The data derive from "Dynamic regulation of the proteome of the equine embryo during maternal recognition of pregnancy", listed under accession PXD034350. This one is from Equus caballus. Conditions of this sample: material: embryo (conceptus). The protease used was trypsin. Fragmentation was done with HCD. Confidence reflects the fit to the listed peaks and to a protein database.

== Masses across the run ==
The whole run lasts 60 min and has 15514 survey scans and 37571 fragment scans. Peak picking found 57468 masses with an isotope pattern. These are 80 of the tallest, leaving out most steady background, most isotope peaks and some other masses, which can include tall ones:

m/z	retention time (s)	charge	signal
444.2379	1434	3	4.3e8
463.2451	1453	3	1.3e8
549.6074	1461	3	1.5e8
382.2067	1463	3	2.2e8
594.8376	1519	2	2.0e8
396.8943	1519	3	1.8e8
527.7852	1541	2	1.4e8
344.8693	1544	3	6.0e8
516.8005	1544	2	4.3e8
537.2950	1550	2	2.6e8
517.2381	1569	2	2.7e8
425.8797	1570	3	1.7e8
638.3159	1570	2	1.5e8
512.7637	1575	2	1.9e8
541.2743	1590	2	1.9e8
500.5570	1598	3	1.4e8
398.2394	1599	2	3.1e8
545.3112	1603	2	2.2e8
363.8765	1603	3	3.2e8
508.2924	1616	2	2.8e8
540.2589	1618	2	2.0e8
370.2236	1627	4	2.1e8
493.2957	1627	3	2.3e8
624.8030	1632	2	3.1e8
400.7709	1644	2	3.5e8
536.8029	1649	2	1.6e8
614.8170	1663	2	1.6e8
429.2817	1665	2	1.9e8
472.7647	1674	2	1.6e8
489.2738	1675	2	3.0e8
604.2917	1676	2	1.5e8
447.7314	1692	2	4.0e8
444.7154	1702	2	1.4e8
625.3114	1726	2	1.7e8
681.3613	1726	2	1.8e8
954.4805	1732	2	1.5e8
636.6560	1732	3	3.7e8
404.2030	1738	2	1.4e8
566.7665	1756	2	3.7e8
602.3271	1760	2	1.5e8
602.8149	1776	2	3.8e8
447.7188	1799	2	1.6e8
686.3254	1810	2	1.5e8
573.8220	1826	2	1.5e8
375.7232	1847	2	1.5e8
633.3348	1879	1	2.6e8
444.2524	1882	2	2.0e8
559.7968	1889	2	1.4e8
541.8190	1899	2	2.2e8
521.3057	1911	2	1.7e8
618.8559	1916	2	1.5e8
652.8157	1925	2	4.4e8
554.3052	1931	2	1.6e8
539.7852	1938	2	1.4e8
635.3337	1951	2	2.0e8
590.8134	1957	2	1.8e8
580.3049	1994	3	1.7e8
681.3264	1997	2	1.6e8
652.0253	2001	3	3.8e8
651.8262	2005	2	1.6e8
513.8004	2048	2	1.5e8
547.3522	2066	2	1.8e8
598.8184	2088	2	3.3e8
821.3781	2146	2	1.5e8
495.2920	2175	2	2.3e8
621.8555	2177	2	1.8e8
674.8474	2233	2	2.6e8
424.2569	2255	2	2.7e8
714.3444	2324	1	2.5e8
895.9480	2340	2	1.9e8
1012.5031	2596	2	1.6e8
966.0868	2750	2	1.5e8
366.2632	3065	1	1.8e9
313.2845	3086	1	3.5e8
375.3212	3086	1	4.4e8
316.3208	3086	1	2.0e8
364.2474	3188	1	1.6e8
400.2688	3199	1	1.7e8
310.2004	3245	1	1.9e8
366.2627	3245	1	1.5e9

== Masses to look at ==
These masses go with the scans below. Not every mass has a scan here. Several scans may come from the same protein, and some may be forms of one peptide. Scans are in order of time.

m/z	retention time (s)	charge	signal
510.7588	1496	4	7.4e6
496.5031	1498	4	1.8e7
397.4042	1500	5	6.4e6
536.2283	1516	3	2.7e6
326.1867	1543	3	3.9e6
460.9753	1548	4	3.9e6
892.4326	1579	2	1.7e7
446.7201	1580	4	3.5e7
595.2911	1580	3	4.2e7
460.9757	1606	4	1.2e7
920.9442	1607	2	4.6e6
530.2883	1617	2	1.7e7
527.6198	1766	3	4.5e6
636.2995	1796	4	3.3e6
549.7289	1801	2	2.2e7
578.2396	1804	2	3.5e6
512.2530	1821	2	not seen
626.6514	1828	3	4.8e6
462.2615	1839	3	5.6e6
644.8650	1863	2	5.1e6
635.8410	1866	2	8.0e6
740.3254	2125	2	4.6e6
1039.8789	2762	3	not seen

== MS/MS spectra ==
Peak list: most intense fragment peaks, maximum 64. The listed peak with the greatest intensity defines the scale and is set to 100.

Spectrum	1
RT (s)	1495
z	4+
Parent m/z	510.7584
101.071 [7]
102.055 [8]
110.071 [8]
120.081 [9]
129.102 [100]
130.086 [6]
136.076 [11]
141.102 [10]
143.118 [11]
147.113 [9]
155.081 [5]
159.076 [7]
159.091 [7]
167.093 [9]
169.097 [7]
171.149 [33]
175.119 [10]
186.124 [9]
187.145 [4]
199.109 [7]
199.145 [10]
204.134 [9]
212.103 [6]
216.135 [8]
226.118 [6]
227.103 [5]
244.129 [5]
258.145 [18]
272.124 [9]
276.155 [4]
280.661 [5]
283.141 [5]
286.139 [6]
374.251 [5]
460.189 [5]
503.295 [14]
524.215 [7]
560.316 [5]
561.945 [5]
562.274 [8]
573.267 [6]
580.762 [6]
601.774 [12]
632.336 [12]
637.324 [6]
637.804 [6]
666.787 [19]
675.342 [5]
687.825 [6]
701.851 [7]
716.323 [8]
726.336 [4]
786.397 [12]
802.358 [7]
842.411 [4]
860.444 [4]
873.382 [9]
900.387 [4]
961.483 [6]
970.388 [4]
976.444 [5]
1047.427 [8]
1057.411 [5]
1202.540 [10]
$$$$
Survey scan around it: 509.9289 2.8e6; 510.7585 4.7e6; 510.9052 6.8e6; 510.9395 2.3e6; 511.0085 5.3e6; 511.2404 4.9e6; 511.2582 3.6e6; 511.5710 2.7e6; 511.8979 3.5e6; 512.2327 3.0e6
Peptide call: IKDPNAAKPEDWDE(+57.02)RAK
P(correct): 0.20
Close rivals: IKDPNAAKPEDWD(+57.02)ERAK (0.15)
The doubt is over which residue is modified.
Fragment assignments (best match): y1-H2O = 129.10; y9^2 = 601.77; y9 = 1202.54; y1 = 147.11; imm(E) = 102.06; imm(W) = 159.09; y1-NH3 = 130.09; y3 = 374.25; y7 = 976.44; y5 = 675.34; y4 = 560.32; y4^2 = 280.66; y14^3 = 561.95; y14^2 = 842.41

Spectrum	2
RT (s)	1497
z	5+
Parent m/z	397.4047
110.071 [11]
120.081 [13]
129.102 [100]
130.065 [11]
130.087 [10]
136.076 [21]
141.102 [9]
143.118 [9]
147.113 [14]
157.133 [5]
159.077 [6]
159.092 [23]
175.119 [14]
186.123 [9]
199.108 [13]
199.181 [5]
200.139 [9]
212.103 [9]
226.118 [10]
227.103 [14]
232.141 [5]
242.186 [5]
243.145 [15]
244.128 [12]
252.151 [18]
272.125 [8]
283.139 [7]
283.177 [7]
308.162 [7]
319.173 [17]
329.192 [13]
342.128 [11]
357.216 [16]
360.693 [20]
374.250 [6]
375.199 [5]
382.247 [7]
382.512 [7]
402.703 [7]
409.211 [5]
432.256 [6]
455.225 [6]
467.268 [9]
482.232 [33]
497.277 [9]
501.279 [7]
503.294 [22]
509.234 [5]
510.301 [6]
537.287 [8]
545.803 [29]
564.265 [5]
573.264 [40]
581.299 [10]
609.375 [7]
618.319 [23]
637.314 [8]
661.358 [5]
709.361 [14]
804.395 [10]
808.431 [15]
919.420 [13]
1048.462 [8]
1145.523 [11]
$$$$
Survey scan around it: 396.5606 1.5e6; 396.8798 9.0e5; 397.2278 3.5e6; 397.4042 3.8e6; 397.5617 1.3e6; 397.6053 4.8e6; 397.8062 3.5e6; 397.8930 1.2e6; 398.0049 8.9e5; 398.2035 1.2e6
Peptide call: IKDPNAAKPEDWDERAK
P(correct): 0.99
Fragment assignments: y1-H2O = 129.10; y9^2 = 573.26; imm(W) = 159.09; y5 = 618.32; y4 = 503.29; y4^2 = 252.15; b3 = 357.22; y4-H2O^2 = 243.15; y1 = 147.11; y7 = 919.42; y9 = 1145.52; internal PED = 342.13; y1-NH3 = 130.09; b11-H2O^2 = 581.30; y6 = 804.40; y2-H2O = 200.14; y10^2 = 637.31; y8 = 1048.46; y6^2 = 402.70; y9^3 = 382.51; internal PNA = 283.14; y3 = 374.25; internal KDPN = 455.23; b2 = 242.19

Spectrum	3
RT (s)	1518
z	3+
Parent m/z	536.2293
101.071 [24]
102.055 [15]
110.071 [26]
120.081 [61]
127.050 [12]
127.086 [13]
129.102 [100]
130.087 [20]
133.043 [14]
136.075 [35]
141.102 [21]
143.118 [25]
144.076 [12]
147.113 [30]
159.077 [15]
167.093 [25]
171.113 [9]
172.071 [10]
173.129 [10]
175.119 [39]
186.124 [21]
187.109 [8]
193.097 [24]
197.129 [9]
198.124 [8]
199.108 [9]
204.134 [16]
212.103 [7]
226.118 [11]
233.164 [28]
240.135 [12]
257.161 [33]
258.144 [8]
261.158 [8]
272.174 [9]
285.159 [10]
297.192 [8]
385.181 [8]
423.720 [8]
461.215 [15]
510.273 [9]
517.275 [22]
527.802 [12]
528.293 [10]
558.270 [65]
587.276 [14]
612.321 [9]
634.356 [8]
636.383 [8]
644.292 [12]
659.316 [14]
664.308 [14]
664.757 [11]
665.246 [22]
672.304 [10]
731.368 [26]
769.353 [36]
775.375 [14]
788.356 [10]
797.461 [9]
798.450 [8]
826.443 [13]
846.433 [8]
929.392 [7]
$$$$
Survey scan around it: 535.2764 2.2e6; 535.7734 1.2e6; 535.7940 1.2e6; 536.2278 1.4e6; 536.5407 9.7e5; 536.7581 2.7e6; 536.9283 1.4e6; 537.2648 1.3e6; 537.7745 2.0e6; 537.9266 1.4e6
Peptide call: LFQEC(+57.02)C(+57.02)PH(+57.02)STDR
P(correct): 0.25
Close rivals: LFQEC(+57.02)C(+57.02)PHSTD(+57.02)R (0.15)
The doubt is over which residue is modified.
Fragment assignments (best match): imm(F) = 120.08; y1 = 175.12; y6 = 769.35; a2 = 233.16; imm(H) = 110.07; imm(Q) = 101.07; y10-NH3^2 = 665.25; imm(E) = 102.06; imm(C(cam)) = 133.04; y10-H2O^2 = 664.76; y5 = 672.30; b2 = 261.16; y6^2 = 385.18; y7 = 929.39

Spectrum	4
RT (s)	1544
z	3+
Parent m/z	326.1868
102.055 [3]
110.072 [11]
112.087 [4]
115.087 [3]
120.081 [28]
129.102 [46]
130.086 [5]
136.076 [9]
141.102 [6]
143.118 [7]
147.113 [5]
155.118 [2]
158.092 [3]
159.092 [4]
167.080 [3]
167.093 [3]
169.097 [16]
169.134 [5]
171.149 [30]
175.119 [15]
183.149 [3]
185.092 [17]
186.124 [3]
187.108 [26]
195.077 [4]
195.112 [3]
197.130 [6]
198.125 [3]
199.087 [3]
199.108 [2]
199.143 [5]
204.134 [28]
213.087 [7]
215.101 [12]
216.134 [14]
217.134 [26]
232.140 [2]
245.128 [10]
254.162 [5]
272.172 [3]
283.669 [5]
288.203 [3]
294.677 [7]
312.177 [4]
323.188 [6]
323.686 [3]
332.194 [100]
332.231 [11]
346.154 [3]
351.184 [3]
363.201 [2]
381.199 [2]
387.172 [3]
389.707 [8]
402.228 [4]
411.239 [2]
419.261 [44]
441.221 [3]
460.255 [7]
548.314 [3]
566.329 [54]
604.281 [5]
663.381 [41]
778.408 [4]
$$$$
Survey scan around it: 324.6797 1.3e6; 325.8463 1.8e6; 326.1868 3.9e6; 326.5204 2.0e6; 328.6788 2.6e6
Peptide call: VVDPFSK(+57.02)K
P(correct): 0.60
Close rivals: VVDPFSKK(+57.02) (0.10)
The doubt is over which residue is modified.
Fragment assignments (best match): y5^2 = 332.19; y4 = 566.33; y1-H2O = 129.10; y3 = 419.26; y5 = 663.38; a2 = 171.15; imm(F) = 120.08; internal VD-CO = 187.11; internal PF-CO = 217.13; internal DP-CO = 185.09; internal VD = 215.10; y2 = 332.23; internal PF = 245.13; y6^2 = 389.71; internal DP = 213.09; y5-H2O^2 = 323.19; y4^2 = 283.67; y1 = 147.11; b2 = 199.14; y1-NH3 = 130.09; y6 = 778.41; y4-H2O = 548.31; y6-NH3^2 = 381.20

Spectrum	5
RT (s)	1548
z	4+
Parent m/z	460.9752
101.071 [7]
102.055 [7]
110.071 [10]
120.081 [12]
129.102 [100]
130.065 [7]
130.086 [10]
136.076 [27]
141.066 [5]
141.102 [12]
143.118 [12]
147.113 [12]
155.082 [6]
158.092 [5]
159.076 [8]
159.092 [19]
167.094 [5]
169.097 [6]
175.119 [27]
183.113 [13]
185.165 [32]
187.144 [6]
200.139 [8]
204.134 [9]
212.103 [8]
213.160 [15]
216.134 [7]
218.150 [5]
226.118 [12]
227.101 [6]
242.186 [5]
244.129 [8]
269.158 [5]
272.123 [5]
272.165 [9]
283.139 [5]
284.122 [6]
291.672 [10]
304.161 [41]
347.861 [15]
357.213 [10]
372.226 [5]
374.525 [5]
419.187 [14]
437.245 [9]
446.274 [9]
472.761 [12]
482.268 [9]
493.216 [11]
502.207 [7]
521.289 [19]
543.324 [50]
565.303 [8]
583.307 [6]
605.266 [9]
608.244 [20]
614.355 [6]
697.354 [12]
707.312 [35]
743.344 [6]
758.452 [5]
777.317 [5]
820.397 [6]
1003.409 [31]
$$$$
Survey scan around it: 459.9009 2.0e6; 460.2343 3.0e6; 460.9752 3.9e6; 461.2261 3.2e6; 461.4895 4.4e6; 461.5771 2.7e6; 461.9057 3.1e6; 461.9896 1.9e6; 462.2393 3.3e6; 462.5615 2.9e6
Against scan 2, this peptide measures about 142.12 Da lighter. Recurring here: scan 2's b2 and b3. Shifted by that mass, divided by the ion's charge: scan 2's y7 to 777.32 (y5 here), y9 to 1003.41 (y7 here), y9^2 to 502.21 (y7^2 here).
Peptide call: IKDPNAAKPED(+57.02)WDER
P(correct): 0.70
Fragment assignments: y2 = 304.16; y7 = 1003.41; y1 = 175.12; imm(W) = 159.09; y3 = 419.19; b3 = 357.21; y4 = 605.27; internal PNAAK = 482.27; b4-NH3 = 437.25; y7^2 = 502.21; imm(E) = 102.06; internal PNA = 283.14; y1-NH3 = 158.09; b2 = 242.19; y5 = 777.32

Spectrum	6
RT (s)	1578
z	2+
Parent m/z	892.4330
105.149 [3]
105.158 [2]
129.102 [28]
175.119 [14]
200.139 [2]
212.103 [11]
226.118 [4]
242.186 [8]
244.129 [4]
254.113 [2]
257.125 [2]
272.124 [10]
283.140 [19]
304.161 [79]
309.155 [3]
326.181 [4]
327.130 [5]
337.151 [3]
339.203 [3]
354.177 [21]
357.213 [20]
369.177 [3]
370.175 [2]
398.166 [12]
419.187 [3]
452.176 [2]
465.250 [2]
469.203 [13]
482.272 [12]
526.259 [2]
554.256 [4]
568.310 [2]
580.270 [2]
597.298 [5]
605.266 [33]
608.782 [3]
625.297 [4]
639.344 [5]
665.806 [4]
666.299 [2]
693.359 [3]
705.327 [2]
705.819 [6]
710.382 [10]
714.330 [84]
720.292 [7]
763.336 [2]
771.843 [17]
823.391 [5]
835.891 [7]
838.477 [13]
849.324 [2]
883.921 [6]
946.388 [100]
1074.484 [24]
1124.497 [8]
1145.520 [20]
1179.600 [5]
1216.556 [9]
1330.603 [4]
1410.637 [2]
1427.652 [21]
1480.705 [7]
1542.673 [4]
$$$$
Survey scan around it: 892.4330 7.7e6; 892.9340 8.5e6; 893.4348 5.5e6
Compared with scan 2, the neutral mass is about 199.14 Da lighter. Recurring here: scan 2's b2 and b3. Shifted by that mass: scan 2's y3 to 175.12 (y1 here), y4 to 304.16 (y2 here), y5 to 419.19 (y3 here), y6 to 605.27 (y4 here), y7 to 720.29 (y5 here).
Peptide call: IKDPNAAKPEDWDER
P(correct): 0.99
Fragment assignments: y7 = 946.39; y12^2 = 714.33; y2 = 304.16; y4 = 605.27; y8 = 1074.48; y12 = 1427.65; internal PNAA = 354.18; b3 = 357.21; y9 = 1145.52; internal PNA = 283.14; y13^2 = 771.84; y1 = 175.12; b8 = 838.48; internal PNAAK = 482.27; internal DPNA = 398.17; internal PN = 212.10; b7 = 710.38; y10 = 1216.56; b2 = 242.19; y14^2 = 835.89; y5 = 720.29; b13 = 1480.71; prec-NH3^2 = 883.92; y12-NH3^2 = 705.82; b6 = 639.34; internal DPN = 327.13; b11 = 1179.60; internal KD = 244.13; y11 = 1330.60; y13 = 1542.67; y11^2 = 665.81; y10^2 = 608.78; b3-H2O = 339.20; y3 = 419.19; b7-NH3 = 693.36; y13-NH3^2 = 763.34; b5 = 568.31; internal AK = 200.14; y12-NH3 = 1410.64; y12-H2O^2 = 705.33; internal NAA = 257.13

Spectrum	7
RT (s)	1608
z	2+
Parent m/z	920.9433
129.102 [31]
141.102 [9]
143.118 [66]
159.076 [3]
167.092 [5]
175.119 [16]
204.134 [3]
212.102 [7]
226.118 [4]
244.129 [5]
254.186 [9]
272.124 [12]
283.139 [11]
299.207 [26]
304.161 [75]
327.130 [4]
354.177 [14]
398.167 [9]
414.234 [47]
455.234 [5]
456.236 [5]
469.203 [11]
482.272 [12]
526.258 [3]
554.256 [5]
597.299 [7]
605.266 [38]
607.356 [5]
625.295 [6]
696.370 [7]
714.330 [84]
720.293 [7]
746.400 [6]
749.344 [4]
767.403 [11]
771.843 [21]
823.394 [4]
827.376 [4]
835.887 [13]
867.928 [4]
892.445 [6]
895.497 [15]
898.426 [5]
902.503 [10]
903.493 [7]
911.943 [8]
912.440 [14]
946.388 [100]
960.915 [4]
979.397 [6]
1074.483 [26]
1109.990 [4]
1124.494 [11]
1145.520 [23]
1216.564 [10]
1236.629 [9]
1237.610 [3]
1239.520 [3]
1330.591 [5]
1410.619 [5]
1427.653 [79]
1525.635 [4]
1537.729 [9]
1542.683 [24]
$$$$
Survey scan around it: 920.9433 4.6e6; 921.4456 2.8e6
Against scan 6, the neutral mass is about 57.02 Da heavier. Recurring here: scan 6's y9, y10, y11, y12, y12^2, y13, y13^2 and y14^2. Moved by the same mass: that scan's b2 to 299.21, b3 to 414.23, b6 to 696.37, b7 to 767.40, b8 to 895.50.
Peptide call: (+57.02)-IKDPNAAKPEDWDER
P(correct): 0.85
Fragment assignments: y7 = 946.39; y12^2 = 714.33; y12 = 1427.65; y2 = 304.16; a1 = 143.12; b3 = 414.23; y4 = 605.27; b2 = 299.21; y8 = 1074.48; y13 = 1542.68; y9 = 1145.52; y13^2 = 771.84; y1 = 175.12; b8 = 895.50; internal PNAA = 354.18; prec-H2O^2 isotope = 912.44; y14^2 = 835.89; internal PNAAK = 482.27; b7 = 767.40; internal PNA = 283.14; y10 = 1216.56; internal DPNA = 398.17; b13 = 1537.73; b11 = 1236.63; prec-H2O^2 = 911.94; y5 = 720.29; b6 = 696.37; internal PN = 212.10; y12-NH3 = 1410.62; internal KD = 244.13; y11 = 1330.59; y14-NH3^2 = 827.38; internal DPN = 327.13

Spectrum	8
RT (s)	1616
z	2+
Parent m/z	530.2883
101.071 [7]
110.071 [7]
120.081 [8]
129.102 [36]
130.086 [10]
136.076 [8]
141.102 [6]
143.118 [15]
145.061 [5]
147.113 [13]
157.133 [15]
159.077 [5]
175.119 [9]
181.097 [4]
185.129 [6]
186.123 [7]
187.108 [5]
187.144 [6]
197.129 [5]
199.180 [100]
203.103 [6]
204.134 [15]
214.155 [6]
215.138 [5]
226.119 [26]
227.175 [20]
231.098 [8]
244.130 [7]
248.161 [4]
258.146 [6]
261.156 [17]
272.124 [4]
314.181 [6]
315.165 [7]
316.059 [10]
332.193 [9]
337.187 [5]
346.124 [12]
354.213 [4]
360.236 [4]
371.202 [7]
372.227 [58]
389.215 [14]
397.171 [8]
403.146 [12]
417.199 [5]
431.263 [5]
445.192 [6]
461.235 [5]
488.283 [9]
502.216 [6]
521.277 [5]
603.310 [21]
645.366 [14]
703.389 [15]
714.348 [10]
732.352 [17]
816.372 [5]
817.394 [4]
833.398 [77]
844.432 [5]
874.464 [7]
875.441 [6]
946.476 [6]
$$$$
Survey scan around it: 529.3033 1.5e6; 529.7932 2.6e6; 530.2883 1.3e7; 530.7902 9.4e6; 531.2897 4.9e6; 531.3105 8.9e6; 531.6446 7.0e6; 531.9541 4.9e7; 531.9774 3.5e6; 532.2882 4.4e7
Peptide call: LITED(+57.02)VQGK
P(correct): 0.50
Fragment assignments: a2 = 199.18; y7 = 833.40; y1-H2O = 129.10; y5 = 603.31; b2 = 227.18; y6 = 732.35; y2 = 204.13; y1 = 147.11; internal TED(+57.02) = 403.15; y1-NH3 = 130.09; y3 = 332.19; internal TE = 231.10; y2-H2O = 186.12; imm(Q) = 101.07; y3-NH3 = 315.17; internal D(+57.02)V-CO = 244.13; y8 = 946.48; internal IT-CO = 187.14; internal TE-CO = 203.10; internal TED(+57.02)V = 502.22; y3-H2O = 314.18; internal IT-H2O = 197.13; y4 = 431.26; y2-NH3 = 187.11; prec-H2O^2 = 521.28; y7^2 = 417.20; internal IT = 215.14; y7-NH3 = 816.37; internal D(+57.02)V = 272.12

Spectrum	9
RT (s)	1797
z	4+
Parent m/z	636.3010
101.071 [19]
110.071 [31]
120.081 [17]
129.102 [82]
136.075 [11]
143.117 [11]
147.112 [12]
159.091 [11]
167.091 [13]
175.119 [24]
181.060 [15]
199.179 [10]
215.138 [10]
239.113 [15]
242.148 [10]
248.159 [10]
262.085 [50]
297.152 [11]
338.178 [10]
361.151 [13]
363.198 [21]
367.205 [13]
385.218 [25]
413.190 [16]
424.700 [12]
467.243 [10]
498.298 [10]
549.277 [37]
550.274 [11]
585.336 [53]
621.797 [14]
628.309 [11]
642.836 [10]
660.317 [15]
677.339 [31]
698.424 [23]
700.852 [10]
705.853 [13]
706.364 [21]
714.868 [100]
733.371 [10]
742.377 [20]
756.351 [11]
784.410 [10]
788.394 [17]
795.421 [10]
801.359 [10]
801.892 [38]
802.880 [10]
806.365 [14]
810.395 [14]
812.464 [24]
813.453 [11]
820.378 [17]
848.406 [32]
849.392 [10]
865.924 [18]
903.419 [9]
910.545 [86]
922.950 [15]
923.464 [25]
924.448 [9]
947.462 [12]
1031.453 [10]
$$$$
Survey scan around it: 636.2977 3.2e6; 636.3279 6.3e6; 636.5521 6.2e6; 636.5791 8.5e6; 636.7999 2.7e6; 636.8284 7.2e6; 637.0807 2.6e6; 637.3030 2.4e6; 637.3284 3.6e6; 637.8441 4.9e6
Peptide call: FQHFATQAIH(+57.02)SGQEPEQWTSR
P(correct): 0.20
Close rivals: FQHFATQAIHSGQE(+57.02)PEQWTSR (0.10)
The doubt is over which residue is modified.
Fragment assignments (best match): y4 = 549.28; y5 = 677.34; imm(H) = 110.07; y1 = 175.12; y3 = 363.20; imm(Q) = 101.07; b14^2 = 820.38; imm(F) = 120.08; b3 = 413.19; y5-NH3 = 660.32; y6 = 806.37; y16-H2O^2 = 947.46; imm(W) = 159.09; y19^3 = 756.35; y7 = 903.42

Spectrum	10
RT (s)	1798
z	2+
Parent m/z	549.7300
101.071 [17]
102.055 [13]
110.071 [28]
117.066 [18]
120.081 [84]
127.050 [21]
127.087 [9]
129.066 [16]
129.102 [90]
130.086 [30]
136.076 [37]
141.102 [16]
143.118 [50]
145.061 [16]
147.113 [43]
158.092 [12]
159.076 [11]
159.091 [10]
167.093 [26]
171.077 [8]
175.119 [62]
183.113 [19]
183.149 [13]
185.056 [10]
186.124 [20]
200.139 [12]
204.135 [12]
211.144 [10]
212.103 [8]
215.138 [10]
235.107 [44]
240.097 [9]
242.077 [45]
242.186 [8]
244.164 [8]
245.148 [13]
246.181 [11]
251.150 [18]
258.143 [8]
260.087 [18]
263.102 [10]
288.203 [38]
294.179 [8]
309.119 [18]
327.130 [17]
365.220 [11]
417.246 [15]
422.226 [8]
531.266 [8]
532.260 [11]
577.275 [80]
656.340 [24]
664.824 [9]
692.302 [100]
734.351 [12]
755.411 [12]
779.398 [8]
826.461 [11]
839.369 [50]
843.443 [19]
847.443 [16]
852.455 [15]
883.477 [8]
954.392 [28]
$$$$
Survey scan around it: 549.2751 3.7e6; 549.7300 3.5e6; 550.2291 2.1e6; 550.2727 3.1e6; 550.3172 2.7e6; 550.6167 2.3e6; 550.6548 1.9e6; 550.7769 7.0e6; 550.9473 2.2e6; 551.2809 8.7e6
Peptide call: GSDFDC(+57.02)ELR
P(correct): 0.99
Fragment assignments: y5 = 692.30; imm(F) = 120.08; y4 = 577.28; y1 = 175.12; y6 = 839.37; b3-H2O = 242.08; internal DF-CO = 235.11; y2 = 288.20; y7 = 954.39; b2-H2O = 127.05; b3 = 260.09; a2 = 117.07; b2 = 145.06; y3 = 417.25; imm(E) = 102.06; y1-NH3 = 158.09; internal DF = 263.10

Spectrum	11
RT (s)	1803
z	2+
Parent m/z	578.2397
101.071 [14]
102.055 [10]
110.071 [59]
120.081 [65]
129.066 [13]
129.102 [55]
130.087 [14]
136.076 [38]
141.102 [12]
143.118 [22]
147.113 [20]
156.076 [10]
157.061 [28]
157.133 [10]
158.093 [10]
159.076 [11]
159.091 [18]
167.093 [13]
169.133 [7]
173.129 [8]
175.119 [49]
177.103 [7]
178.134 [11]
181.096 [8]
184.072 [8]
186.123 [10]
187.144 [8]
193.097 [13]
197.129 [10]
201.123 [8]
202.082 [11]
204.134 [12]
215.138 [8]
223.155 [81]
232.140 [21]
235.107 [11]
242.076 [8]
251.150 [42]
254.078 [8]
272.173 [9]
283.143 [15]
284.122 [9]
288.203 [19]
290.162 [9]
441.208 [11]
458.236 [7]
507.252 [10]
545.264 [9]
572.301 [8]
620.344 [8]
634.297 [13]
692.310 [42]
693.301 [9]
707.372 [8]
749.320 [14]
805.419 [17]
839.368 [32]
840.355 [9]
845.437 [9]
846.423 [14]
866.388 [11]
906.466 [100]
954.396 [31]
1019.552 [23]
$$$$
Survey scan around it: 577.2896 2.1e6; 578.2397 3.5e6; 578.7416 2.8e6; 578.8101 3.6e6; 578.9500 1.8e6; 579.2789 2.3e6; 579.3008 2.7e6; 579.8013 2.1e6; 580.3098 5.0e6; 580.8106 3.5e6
Peptide call: no peptide assigned

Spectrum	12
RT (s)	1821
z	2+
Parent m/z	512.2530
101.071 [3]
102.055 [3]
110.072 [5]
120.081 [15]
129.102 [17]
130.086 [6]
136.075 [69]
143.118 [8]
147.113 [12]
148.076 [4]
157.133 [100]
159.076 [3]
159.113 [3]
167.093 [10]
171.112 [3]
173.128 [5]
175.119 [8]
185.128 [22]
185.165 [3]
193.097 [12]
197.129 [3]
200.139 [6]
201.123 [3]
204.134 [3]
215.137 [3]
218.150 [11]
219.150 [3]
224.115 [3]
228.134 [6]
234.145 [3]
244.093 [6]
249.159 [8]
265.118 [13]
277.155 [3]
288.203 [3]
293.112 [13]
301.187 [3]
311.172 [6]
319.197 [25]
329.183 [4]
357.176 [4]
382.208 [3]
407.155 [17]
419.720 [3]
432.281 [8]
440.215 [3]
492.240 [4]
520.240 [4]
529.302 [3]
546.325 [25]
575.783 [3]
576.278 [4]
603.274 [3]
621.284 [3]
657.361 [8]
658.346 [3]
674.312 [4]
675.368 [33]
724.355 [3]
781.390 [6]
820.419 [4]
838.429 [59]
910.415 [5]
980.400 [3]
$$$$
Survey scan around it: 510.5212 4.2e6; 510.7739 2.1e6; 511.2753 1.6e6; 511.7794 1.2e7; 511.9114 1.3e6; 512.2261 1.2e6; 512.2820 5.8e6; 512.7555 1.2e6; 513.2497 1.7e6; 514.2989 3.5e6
Peptide call: LGEFEDVSK
P(correct): 0.75
Fragment assignments: y1-H2O = 129.10; imm(F) = 120.08; y1 = 147.11; a2 = 143.12; y1-NH3 = 130.09; y8 = 910.42; b2 = 171.11; y6 = 724.36; imm(E) = 102.06; y2 = 234.15

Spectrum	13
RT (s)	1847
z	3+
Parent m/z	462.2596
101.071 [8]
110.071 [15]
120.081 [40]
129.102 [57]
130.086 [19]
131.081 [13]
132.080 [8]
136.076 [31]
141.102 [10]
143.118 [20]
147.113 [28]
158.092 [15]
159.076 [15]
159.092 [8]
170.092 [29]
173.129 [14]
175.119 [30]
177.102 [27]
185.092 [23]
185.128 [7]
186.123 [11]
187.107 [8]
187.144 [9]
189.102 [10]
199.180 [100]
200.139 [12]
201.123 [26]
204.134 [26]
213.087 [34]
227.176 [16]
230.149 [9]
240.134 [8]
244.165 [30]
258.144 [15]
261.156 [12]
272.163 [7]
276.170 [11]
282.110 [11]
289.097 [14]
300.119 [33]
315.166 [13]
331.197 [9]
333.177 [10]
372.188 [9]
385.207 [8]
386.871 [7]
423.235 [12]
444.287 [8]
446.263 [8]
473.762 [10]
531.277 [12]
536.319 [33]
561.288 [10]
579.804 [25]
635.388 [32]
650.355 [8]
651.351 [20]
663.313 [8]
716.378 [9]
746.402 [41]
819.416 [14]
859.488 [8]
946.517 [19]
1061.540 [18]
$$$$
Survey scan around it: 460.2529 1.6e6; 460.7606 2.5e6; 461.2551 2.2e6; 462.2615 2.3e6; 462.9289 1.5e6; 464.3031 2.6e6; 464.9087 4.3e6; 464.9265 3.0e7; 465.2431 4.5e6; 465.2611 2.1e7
Peptide call: LIPDSIGKDIE(+57.02)K
P(correct): 0.75
Fragment assignments: a2 = 199.18; y1-H2O = 129.10; y6 = 746.40; internal PDS = 300.12; y1 = 147.11; y10^2 = 579.80; y8 = 946.52; y1-NH3 = 130.09; y9 = 1061.54; b2 = 227.18; internal SIG = 258.14; y2-H2O = 315.17; y9^2 = 531.28; internal PDS-H2O = 282.11; y2 = 333.18; y8^2 = 473.76; y4 = 561.29; y7 = 859.49; internal SIG-H2O = 240.13; y3 = 446.26; y10^3 = 386.87

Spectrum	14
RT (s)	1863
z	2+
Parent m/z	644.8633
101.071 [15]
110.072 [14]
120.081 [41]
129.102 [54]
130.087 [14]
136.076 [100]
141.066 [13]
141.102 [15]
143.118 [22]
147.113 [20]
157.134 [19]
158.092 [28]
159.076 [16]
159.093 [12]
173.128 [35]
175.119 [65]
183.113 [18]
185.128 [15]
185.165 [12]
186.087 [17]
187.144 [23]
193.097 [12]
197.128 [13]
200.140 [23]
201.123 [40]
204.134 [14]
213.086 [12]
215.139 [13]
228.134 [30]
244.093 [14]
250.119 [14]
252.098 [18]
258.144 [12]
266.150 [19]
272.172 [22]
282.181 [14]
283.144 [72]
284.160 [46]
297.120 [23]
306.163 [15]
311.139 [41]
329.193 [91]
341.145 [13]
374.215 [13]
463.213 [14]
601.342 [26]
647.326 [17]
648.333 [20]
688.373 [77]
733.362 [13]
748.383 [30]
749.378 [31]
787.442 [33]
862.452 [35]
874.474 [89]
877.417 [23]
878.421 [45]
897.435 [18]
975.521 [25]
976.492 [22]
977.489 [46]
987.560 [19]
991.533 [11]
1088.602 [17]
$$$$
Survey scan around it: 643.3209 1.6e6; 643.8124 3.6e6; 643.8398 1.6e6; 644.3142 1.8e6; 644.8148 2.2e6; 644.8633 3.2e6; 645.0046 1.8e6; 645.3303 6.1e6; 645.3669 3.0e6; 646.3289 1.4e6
Peptide call: LSTLSVSGQQLR
P(correct): 0.99
Fragment assignments: y8 = 874.47; y6 = 688.37; y1 = 175.12; b3-H2O = 284.16; b2 = 201.12; a2 = 173.13; y7 = 787.44; y1-NH3 = 158.09; y5 = 601.34; y9 = 987.56; b2-H2O = 183.11; y10 = 1088.60; imm(Q) = 101.07

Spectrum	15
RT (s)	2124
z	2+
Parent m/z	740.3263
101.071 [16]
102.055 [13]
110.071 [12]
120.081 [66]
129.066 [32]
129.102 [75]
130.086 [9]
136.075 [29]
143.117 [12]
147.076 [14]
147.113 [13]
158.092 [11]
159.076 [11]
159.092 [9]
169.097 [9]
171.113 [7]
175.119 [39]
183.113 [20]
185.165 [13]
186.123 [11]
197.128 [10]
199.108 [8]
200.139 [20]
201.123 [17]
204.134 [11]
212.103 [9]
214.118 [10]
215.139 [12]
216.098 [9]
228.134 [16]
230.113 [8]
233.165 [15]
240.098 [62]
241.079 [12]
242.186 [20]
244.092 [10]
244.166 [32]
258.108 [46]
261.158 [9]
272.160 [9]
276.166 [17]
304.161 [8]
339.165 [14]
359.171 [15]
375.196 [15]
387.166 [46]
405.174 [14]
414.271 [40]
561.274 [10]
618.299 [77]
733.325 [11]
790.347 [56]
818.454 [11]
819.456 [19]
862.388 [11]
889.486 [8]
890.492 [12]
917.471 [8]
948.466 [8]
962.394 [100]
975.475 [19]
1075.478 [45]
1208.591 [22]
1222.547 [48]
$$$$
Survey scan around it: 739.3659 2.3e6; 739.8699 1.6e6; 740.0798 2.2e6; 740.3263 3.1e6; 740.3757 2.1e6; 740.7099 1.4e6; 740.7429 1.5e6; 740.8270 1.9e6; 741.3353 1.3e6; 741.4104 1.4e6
Peptide call: EQFLD(+57.02)GDGWAER
P(correct): 0.75
Fragment assignments: y8 = 962.39; y5 = 618.30; imm(F) = 120.08; b2-H2O = 240.10; y7 = 790.35; y10 = 1222.55; b3-H2O = 387.17; b2 = 258.11; y9 = 1075.48; y1 = 175.12; imm(Q) = 101.07; internal FL-CO = 233.17; y3 = 375.20; b3 = 405.17; a1 = 102.06; b2-NH3 = 241.08; y1-NH3 = 158.09; y6 = 733.33; y4 = 561.27; imm(W) = 159.09; internal FL = 261.16; y2 = 304.16; a2 = 230.11

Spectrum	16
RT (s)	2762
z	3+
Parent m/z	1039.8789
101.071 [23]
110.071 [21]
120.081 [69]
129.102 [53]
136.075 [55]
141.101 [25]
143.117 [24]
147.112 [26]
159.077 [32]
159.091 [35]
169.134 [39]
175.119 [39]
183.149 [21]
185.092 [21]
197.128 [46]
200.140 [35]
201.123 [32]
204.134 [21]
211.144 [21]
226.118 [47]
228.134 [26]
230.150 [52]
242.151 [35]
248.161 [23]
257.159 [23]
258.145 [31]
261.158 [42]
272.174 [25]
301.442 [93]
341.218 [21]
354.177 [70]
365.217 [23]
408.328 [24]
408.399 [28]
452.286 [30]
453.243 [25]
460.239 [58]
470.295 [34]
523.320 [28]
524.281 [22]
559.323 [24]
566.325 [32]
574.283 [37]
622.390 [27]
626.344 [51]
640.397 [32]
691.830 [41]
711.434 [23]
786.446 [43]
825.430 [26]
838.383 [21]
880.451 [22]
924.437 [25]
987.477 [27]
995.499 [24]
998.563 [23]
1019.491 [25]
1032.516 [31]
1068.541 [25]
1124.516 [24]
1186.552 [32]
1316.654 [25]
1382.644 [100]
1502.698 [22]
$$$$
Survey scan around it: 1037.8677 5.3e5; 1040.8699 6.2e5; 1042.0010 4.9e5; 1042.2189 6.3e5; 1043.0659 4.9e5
Peptide call: VTVLGVAVAPQQVLSN(+0.98)GVPVSNFTYNPDTK as its M+2 isotope
P(correct): 0.75
Close rivals: VTVLGVAVAPQ(+0.98)QVLSNGVPVSNFTYNPDTK as its M+2 isotope (0.05)
Fragment assignments (best match): y12 = 1382.64; internal PQQ = 354.18; imm(F) = 120.08; y4 = 460.24; imm(Y) = 136.08; y1-H2O = 129.10; y2-H2O = 230.15; y12^2 = 691.83; y5 = 574.28; internal AVA = 242.15; b5 = 470.30; b2 = 201.12; y10 = 1186.55; internal PQQVL = 566.33; b7 = 640.40; y19-NH3^2 = 1032.52; b5-H2O = 452.29; b7-H2O = 622.39; internal GVA = 228.13; y1 = 147.11; internal PQQV = 453.24; y2 = 248.16; imm(Q) = 101.07; internal QVL = 341.22; y7 = 838.38

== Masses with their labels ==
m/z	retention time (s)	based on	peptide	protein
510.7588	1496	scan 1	IKDPNAAKPEDWDE(+57.02)RAK (only a guess)	Calreticulin (A0A9L0RBQ7), if the peptide is right
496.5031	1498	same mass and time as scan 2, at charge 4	IKDPNAAKPEDWDERAK	Calreticulin (A0A9L0RBQ7)
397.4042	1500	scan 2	IKDPNAAKPEDWDERAK	Calreticulin (A0A9L0RBQ7)
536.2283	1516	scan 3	LFQEC(+57.02)C(+57.02)PH(+57.02)STDR (only a guess)	HNRNPK, if the peptide is right
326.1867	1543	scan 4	VVDPFSK(+57.02)K (uncertain)	RPS3A, if the peptide is right
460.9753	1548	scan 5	IKDPNAAKPED(+57.02)WDER (uncertain)	Calreticulin (A0A9L0RBQ7), if the peptide is right
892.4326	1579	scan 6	IKDPNAAKPEDWDER	Calreticulin (A0A9L0RBQ7)
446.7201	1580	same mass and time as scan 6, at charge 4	IKDPNAAKPEDWDER	Calreticulin (A0A9L0RBQ7)
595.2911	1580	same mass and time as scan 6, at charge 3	IKDPNAAKPEDWDER	Calreticulin (A0A9L0RBQ7)
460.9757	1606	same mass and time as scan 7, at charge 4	(+57.02)-IKDPNAAKPEDWDER	Calreticulin (A0A9L0RBQ7)
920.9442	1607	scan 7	(+57.02)-IKDPNAAKPEDWDER	Calreticulin (A0A9L0RBQ7)
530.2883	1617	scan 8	LITED(+57.02)VQGK (uncertain)	RPS3A, if the peptide is right
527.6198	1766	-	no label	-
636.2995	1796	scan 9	FQHFATQAIH(+57.02)SGQEPEQWTSR (only a guess)	CTH, if the peptide is right
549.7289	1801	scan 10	GSDFDC(+57.02)ELR	HNRNPK
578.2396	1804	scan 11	no label	-
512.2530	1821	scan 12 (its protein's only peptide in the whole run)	LGEFEDVSK (uncertain)	TBCB, if the peptide is right (rests on one peptide)
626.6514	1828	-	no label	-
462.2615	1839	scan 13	LIPDSIGKDIE(+57.02)K (uncertain)	RPS3A, if the peptide is right
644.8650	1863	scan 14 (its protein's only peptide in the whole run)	LSTLSVSGQQLR	PAQR8 (rests on one peptide)
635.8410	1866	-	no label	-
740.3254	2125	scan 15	EQFLD(+57.02)GDGWAER (uncertain)	Calreticulin (A0A9L0RBQ7), if the peptide is right
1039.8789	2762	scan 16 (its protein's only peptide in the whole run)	VTVLGVAVAPQQVLSN(+0.98)GVPVSNFTYNPDTK as its M+2 isotope (uncertain)	GAA (rests on one peptide)

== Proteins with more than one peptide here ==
- Scans 2, 6 and 7: 2 peptides of Calreticulin (A0A9L0RBQ7). These scans cover residues 208-224 of its 412 residues. Scans 1, 5 and 15 may belong here too.